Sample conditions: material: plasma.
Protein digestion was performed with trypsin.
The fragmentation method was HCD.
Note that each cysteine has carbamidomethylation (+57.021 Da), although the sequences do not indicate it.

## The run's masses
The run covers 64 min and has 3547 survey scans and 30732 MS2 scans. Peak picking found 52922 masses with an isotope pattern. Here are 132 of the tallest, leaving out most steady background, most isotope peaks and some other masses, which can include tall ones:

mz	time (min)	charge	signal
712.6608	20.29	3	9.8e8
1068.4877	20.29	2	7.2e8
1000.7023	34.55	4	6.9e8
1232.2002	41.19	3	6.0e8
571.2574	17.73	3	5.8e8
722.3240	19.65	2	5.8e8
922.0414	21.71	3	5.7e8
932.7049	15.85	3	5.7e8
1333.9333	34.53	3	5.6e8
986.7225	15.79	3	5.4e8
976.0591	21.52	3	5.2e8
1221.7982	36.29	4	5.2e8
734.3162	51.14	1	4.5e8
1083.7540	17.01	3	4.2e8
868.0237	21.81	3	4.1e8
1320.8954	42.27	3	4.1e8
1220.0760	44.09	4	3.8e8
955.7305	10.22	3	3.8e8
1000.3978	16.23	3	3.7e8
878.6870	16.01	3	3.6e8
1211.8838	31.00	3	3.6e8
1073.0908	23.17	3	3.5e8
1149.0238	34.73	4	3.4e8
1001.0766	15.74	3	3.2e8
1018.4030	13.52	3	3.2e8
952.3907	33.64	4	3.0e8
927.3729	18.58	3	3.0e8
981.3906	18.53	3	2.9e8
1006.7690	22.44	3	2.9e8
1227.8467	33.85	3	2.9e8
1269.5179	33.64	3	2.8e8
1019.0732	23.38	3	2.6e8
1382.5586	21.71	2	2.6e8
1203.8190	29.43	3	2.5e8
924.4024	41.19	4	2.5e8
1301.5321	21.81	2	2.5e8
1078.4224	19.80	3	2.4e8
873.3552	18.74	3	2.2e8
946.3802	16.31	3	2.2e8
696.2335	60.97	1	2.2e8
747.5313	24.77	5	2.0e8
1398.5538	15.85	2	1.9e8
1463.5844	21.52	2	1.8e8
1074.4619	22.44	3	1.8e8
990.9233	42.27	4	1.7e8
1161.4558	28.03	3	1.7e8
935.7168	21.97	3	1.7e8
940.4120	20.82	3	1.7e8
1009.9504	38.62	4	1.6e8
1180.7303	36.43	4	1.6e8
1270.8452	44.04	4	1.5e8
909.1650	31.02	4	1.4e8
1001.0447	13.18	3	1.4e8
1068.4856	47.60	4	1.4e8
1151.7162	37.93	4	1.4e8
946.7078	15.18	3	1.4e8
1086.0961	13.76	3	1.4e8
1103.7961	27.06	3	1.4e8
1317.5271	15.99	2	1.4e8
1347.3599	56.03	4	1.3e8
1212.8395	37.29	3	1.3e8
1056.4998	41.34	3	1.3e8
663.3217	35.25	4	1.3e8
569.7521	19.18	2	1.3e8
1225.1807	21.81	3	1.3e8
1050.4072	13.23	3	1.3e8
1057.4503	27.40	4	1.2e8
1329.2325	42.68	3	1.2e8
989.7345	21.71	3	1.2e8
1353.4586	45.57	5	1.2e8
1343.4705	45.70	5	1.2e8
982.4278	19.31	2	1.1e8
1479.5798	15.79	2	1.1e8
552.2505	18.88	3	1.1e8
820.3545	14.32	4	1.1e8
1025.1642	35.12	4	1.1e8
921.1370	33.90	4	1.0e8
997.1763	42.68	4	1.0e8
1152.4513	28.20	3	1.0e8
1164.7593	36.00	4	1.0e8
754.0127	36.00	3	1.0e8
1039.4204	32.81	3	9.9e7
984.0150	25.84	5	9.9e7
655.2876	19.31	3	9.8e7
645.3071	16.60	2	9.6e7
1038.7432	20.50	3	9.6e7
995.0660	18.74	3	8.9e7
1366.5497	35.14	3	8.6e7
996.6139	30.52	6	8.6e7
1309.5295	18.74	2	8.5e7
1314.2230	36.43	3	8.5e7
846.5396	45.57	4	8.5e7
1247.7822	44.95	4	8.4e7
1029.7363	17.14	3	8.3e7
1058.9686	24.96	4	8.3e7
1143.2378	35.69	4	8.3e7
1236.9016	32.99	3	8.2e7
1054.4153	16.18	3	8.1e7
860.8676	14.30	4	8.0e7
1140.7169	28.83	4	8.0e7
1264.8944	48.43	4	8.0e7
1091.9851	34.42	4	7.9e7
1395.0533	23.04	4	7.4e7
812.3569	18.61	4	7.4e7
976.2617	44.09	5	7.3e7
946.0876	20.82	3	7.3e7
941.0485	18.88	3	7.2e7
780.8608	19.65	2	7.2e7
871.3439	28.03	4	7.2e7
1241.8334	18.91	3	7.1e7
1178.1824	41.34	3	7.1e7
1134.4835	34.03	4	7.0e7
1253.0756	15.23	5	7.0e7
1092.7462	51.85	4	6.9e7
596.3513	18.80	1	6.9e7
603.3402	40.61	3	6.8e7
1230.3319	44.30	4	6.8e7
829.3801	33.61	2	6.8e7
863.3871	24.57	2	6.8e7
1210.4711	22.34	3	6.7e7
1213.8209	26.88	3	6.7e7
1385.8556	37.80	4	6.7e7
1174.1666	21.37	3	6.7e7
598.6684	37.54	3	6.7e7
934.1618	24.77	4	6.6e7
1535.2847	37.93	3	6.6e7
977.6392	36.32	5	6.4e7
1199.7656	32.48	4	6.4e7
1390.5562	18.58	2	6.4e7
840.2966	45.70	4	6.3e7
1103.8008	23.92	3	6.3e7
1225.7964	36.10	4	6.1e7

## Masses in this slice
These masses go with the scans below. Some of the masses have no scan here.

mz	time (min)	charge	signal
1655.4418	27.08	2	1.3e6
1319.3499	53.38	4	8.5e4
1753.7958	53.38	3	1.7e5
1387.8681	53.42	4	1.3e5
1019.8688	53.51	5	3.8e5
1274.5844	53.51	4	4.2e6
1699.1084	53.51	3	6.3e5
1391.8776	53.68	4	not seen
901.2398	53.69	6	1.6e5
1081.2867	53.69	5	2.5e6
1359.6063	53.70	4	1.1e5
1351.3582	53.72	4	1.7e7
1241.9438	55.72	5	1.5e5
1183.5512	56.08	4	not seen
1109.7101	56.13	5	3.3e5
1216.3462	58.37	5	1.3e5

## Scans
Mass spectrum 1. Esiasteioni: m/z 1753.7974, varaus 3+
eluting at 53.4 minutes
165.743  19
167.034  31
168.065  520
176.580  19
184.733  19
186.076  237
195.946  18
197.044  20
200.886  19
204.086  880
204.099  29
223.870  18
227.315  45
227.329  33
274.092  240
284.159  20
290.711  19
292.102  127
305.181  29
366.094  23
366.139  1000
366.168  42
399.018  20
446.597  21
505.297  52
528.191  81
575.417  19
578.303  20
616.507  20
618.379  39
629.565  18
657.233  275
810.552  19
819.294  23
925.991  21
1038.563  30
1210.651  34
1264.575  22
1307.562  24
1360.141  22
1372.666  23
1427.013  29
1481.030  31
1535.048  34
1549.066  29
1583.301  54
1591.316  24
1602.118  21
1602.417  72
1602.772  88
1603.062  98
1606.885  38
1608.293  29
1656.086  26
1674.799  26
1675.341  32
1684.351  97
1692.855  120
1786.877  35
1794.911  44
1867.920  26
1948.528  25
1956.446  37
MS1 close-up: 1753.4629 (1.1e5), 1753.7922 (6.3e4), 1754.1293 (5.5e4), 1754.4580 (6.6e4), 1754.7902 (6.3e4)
Annotated peaks:
366.139	ox HexHexNAc
204.086	ox HexNAc
168.065	ox HexNAc-2H2O
657.233	ox HexHexNAcNeuAc
274.092	ox NeuAc-H2O
186.076	ox HexNAc-H2O
292.102	ox NeuAc
1692.855	Y1²⁺
528.191	ox Hex2HexNAc
505.297	y5
618.379	y6
1606.885	y16
1956.446	Y4²⁺
1210.651	y12
1038.563	y10
305.181	y3
1591.316	Y0²⁺
578.303	b5
284.159	int. SPV
Possible peptides:
1) QLAHQSN[Glycan:HexNAc4Hex6NeuAc1]STNIFFSPVSIATAFAMLSLGTK as its M+2 isotope: high

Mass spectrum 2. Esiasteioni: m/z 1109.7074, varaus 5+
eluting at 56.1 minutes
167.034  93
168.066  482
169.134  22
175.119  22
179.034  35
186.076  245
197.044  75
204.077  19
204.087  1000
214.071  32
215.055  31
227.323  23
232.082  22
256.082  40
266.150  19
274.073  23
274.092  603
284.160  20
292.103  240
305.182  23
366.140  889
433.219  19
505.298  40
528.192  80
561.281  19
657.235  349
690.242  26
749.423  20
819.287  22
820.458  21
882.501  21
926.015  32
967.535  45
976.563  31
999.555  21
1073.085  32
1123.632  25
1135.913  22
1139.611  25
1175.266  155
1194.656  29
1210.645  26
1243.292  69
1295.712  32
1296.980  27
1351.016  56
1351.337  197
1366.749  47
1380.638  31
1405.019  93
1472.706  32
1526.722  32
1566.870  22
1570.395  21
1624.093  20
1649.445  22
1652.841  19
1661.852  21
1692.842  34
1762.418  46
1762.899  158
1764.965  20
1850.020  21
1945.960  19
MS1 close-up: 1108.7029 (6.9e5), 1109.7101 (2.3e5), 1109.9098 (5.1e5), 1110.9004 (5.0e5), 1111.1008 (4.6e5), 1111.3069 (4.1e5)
Annotated peaks: no ion series assigned
Possible peptides: unidentified

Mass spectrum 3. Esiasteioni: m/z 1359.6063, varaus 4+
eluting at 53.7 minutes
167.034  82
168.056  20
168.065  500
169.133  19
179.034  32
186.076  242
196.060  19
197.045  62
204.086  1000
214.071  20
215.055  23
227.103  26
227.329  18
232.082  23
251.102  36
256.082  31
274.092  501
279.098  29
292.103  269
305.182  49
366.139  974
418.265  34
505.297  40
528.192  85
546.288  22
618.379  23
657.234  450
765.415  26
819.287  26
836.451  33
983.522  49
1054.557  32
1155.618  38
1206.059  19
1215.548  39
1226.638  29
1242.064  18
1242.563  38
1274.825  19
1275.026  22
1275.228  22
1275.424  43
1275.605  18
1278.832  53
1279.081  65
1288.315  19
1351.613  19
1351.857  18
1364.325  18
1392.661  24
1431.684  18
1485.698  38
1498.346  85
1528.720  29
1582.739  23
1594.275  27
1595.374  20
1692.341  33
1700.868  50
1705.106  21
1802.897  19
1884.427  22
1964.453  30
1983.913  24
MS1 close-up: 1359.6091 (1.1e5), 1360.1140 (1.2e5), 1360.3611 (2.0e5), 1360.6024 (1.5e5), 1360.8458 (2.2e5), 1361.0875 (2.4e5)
Annotated peaks:
204.086	ox HexNAc
366.139	ox HexHexNAc
274.092	ox NeuAc-H2O
168.065	ox HexNAc-2H2O
657.234	ox HexHexNAcNeuAc
292.103	ox NeuAc
186.076	ox HexNAc-H2O
528.192	ox Hex2HexNAc
1700.868	Y1²⁺
983.522	y9
305.182	y3
505.297	y5
1155.618	y11
418.265	y4
836.451	y8
1054.557	y10
1964.453	Y4²⁺
1226.638	y12
765.415	y7
618.379	y6
Possible peptides:
1) QLAHQSN[Glycan:HexNAc4Hex7NeuAc1]STNIFFSPVSIATAFAM[Oxidation]LSLGTK: high

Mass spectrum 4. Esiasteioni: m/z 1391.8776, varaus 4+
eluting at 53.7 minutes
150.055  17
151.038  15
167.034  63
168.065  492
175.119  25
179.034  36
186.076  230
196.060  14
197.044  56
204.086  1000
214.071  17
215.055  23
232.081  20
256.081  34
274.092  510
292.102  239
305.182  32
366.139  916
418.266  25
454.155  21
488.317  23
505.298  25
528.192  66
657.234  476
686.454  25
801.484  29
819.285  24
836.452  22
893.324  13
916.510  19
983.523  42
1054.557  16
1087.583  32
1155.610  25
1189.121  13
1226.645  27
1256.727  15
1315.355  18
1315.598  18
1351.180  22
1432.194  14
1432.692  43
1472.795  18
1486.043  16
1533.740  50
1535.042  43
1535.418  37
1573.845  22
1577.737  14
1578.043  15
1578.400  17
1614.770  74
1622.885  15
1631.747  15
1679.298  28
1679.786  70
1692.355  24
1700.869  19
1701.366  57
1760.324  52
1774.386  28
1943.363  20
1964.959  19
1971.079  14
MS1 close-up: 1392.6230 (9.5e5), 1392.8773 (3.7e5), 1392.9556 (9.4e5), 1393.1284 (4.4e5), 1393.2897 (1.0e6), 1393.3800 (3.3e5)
Annotated peaks: no ion series assigned
Possible peptides: unassigned

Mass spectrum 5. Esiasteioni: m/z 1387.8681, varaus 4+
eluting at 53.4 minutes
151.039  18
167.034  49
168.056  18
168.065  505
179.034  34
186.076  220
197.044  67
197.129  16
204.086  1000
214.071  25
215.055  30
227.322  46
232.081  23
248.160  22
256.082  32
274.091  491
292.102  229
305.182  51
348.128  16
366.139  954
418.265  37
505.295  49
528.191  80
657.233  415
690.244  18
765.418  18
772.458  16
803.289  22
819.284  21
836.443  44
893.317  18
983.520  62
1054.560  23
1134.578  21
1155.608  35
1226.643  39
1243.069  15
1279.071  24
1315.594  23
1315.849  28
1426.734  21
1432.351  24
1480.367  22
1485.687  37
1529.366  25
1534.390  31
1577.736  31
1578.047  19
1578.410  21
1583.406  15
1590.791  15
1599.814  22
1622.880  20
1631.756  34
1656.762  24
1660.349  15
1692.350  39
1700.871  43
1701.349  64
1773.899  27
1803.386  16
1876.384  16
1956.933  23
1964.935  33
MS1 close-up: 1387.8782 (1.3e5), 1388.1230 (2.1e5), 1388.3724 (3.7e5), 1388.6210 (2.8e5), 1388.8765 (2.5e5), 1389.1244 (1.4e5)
Annotated peaks:
204.086	ox HexNAc
366.139	ox HexHexNAc
168.065	ox HexNAc-2H2O
274.091	ox NeuAc-H2O
657.233	ox HexHexNAcNeuAc
292.102	ox NeuAc
186.076	ox HexNAc-H2O
528.191	ox Hex2HexNAc
983.520	y9
305.182	y3
505.295	y5
836.443	y8
1700.871	Y1²⁺
1226.643	y12
418.265	y4
1155.608	y11
1773.899	Y1+Fuc²⁺
1054.560	y10
248.160	y2
1622.880	y16
765.418	y7
197.129	int. PV
772.458	y8-CH4SO
Possible peptides:
1) QLAHQSN[Glycan:HexNAc4Hex5Fuc1NeuAc2]STNIFFSPVSIATAFAM[Oxidation]LSLGTK: high

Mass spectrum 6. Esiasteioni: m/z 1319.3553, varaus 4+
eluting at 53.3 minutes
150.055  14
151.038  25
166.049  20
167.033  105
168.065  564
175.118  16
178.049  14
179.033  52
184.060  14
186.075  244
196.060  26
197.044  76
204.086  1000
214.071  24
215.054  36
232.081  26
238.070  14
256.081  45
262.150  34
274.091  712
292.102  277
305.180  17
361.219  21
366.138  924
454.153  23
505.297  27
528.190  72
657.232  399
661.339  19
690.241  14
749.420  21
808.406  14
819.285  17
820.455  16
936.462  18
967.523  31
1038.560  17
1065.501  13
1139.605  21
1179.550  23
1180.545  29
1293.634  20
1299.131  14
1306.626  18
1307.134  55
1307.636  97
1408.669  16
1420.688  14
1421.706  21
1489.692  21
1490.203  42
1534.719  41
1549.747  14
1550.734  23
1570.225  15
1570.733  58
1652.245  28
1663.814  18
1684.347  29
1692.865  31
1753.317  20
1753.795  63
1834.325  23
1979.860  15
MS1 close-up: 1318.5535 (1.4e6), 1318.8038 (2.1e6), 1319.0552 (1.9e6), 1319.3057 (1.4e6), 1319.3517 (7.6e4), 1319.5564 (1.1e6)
Annotated peaks: no ion series assigned
Possible peptides: no reliable match

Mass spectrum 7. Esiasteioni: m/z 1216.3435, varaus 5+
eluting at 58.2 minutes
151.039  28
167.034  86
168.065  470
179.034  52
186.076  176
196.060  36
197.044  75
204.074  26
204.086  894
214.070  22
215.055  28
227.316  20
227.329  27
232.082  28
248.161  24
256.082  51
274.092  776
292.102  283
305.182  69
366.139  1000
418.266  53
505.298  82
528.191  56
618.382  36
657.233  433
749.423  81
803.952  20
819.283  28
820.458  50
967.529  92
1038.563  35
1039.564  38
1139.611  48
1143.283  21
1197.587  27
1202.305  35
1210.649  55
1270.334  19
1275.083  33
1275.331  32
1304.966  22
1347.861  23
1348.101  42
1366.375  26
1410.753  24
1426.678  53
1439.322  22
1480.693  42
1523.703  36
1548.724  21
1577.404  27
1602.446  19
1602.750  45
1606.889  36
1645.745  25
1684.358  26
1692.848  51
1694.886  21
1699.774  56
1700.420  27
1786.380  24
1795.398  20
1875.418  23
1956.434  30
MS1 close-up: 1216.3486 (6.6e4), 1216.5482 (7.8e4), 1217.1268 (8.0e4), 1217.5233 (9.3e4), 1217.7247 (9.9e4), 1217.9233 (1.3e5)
Annotated peaks:
366.139	ox HexHexNAc
204.086	ox HexNAc
274.092	ox NeuAc-H2O
168.065	ox HexNAc-2H2O
657.233	ox HexHexNAcNeuAc
292.102	ox NeuAc
186.076	ox HexNAc-H2O
967.529	y9
505.298	y5
749.423	y7
305.182	y3
528.191	ox Hex2HexNAc
1210.649	y12
418.266	y4
1692.848	Y1²⁺
820.458	y8
1139.611	y11
1039.564	y10+i
618.382	y6
1606.889	y16
1038.563	y10
248.161	y2
1410.753	y14
1875.418	Y3²⁺
803.952	y16²⁺
Possible peptides:
1) QLAHQSN[Glycan:HexNAc5Hex8NeuAc2]STNIFFSPVSIATAFAMLSLGTK as its M+2 isotope: high

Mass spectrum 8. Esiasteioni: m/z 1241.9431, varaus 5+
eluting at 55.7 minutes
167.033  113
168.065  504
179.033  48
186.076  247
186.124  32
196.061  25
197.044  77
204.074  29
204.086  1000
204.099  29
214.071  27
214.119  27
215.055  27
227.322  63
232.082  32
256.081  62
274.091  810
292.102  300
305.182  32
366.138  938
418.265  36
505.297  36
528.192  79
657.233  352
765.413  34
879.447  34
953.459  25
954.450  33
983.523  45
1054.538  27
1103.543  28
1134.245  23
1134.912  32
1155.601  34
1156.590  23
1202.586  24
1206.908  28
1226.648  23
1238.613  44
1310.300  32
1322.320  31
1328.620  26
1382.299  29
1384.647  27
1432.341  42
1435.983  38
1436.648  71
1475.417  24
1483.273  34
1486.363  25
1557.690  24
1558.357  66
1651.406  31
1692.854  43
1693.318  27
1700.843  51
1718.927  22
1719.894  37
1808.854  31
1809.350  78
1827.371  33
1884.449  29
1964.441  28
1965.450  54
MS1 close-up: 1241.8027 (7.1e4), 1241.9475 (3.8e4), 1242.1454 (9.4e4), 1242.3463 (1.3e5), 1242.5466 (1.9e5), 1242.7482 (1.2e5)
Annotated peaks:
204.086	ox HexNAc
366.138	ox HexHexNAc
274.091	ox NeuAc-H2O
168.065	ox HexNAc-2H2O
657.233	ox HexHexNAcNeuAc
292.102	ox NeuAc
186.076	ox HexNAc-H2O
528.192	ox Hex2HexNAc
1700.843	Y1²⁺
983.523	y9
418.265	y4
505.297	y5
1155.601	y11
765.413	y7
305.182	y3
1964.441	Y4²⁺
1134.245	Y1³⁺
1226.648	y12
Possible peptides:
1) QLAHQSNSTNIFFSPVSIATAFAM[Oxidation]LSLGTK carrying about 3008 Da of N-glycan of unsettled composition: high

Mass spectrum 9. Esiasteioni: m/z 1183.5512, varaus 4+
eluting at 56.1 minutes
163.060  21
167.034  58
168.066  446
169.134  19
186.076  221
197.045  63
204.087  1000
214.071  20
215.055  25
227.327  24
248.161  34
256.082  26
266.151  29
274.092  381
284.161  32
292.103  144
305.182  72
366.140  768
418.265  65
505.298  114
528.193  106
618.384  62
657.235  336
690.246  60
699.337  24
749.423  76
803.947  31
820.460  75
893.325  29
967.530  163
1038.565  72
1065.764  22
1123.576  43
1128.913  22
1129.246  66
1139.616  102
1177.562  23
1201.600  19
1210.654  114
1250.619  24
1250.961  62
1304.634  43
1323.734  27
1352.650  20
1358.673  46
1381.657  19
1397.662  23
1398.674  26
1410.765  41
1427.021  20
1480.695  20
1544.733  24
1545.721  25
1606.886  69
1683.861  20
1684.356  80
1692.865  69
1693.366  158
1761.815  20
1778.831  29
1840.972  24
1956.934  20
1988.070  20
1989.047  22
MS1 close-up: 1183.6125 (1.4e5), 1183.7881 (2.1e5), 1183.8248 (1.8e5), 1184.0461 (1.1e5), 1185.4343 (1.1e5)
Annotated peaks:
204.087	ox HexNAc
366.140	ox HexHexNAc
168.066	ox HexNAc-2H2O
274.092	ox NeuAc-H2O
657.235	ox HexHexNAcNeuAc
186.076	ox HexNAc-H2O
967.530	y9
1693.366	Y1²⁺+i
292.103	ox NeuAc
1210.654	y12
505.298	y5
528.193	ox Hex2HexNAc
1139.616	y11
749.423	y7
820.460	y8
305.182	y3
1038.565	y10
1606.886	y16
1692.865	Y1²⁺
1129.246	Y1³⁺+i
418.265	y4
618.384	y6
1304.634	Y4³⁺
1410.765	y14
248.161	y2
284.161	int. SPV
803.947	y16²⁺
266.151	int. SPV-H2O
1323.734	y13
1840.972	y18
1177.562	b11-NH3
1128.913	Y1³⁺
1988.070	y19
Possible peptides:
1) QLAHQSN[Glycan:HexNAc3Hex4NeuAc1]STNIFFSPVSIATAFAMLSLGTK as its M+1 isotope: high

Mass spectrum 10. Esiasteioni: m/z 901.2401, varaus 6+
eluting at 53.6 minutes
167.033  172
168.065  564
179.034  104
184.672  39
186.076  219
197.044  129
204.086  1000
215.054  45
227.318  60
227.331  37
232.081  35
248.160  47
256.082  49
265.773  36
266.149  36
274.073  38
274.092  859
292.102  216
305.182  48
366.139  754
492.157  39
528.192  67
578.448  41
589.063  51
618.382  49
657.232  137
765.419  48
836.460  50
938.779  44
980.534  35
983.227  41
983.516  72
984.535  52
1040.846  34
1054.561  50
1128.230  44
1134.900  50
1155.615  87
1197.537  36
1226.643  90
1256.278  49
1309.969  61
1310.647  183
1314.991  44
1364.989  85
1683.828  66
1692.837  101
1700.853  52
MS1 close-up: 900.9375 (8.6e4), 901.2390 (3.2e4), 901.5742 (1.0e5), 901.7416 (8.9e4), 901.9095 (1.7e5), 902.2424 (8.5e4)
Annotated peaks:
204.086	ox HexNAc
274.092	ox NeuAc-H2O
366.139	ox HexHexNAc
168.065	ox HexNAc-2H2O
186.076	ox HexNAc-H2O
292.102	ox NeuAc
657.232	ox HexHexNAcNeuAc
1226.643	y12
1155.615	y11
983.516	y9
528.192	ox Hex2HexNAc
1309.969	Y4³⁺
1700.853	Y1²⁺
1054.561	y10
836.460	y8
618.382	y6
305.182	y3
765.419	y7
248.160	y2
Possible peptides:
1) QLAHQSN[Glycan:HexNAc4Hex5NeuAc2]STNIFFSPVSIATAFAM[Oxidation]LSLGTK: high

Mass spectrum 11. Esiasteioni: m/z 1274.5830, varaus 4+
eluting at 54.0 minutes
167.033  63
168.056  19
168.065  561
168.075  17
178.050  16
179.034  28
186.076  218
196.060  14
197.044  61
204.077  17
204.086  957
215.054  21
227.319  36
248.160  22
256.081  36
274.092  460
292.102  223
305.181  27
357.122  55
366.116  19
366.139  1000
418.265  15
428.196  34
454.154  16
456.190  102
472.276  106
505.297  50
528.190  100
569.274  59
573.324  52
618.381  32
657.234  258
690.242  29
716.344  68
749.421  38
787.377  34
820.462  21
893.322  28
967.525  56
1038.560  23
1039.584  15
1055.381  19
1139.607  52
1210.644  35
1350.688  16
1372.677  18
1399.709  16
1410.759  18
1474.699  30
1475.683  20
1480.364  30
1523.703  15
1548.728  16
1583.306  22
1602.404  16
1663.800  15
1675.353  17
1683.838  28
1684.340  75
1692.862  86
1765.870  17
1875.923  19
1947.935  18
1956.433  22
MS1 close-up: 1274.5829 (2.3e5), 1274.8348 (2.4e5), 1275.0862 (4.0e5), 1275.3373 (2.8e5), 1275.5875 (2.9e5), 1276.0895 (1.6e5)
Annotated peaks:
366.139	ox HexHexNAc
204.086	ox HexNAc
168.065	ox HexNAc-2H2O
274.092	ox NeuAc-H2O
657.234	ox HexHexNAcNeuAc
292.102	ox NeuAc
186.076	ox HexNAc-H2O
528.190	ox Hex2HexNAc
1692.862	Y1²⁺
967.525	y9
1139.607	y11
505.297	y5
749.421	y7
1210.644	y12
618.381	y6
305.181	y3
1038.560	y10
1956.433	Y4²⁺
248.160	y2
820.462	y8
1410.759	y14
418.265	y4
Possible peptides:
1) QLAHQSNSTNIFFSPVSIATAFAMLSLGTK with an N-glycan of about 1914 Da, composition not settled: high

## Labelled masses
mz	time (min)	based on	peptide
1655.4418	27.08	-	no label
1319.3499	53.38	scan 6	no label
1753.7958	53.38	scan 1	QLAHQSN[Glycan:HexNAc4Hex6NeuAc1]STNIFFSPVSIATAFAMLSLGTK as its M+2 isotope
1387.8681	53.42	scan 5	QLAHQSN[Glycan:HexNAc4Hex5Fuc1NeuAc2]STNIFFSPVSIATAFAM[Oxidation]LSLGTK
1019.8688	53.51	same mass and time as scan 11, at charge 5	QLAHQSNSTNIFFSPVSIATAFAMLSLGTK, glycosylated (about 1914 Da of glycan, composition uncertain)
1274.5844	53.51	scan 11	QLAHQSNSTNIFFSPVSIATAFAMLSLGTK, glycosylated (about 1914 Da of glycan, composition uncertain)
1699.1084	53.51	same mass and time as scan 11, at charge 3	QLAHQSNSTNIFFSPVSIATAFAMLSLGTK plus an N-glycan near 1914 Da; its composition is open
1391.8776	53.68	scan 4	no label
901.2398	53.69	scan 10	QLAHQSN[Glycan:HexNAc4Hex5NeuAc2]STNIFFSPVSIATAFAM[Oxidation]LSLGTK
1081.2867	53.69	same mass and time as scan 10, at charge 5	QLAHQSN[Glycan:HexNAc4Hex5NeuAc2]STNIFFSPVSIATAFAM[Oxidation]LSLGTK
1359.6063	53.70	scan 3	QLAHQSN[Glycan:HexNAc4Hex7NeuAc1]STNIFFSPVSIATAFAM[Oxidation]LSLGTK
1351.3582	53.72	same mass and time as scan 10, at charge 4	QLAHQSN[Glycan:HexNAc4Hex5NeuAc2]STNIFFSPVSIATAFAM[Oxidation]LSLGTK
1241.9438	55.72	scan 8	QLAHQSNSTNIFFSPVSIATAFAM[Oxidation]LSLGTK plus an N-glycan near 3008 Da; its composition is open
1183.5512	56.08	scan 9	QLAHQSN[Glycan:HexNAc3Hex4NeuAc1]STNIFFSPVSIATAFAMLSLGTK as its M+1 isotope
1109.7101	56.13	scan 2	no label
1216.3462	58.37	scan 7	QLAHQSN[Glycan:HexNAc5Hex8NeuAc2]STNIFFSPVSIATAFAMLSLGTK as its M+2 isotope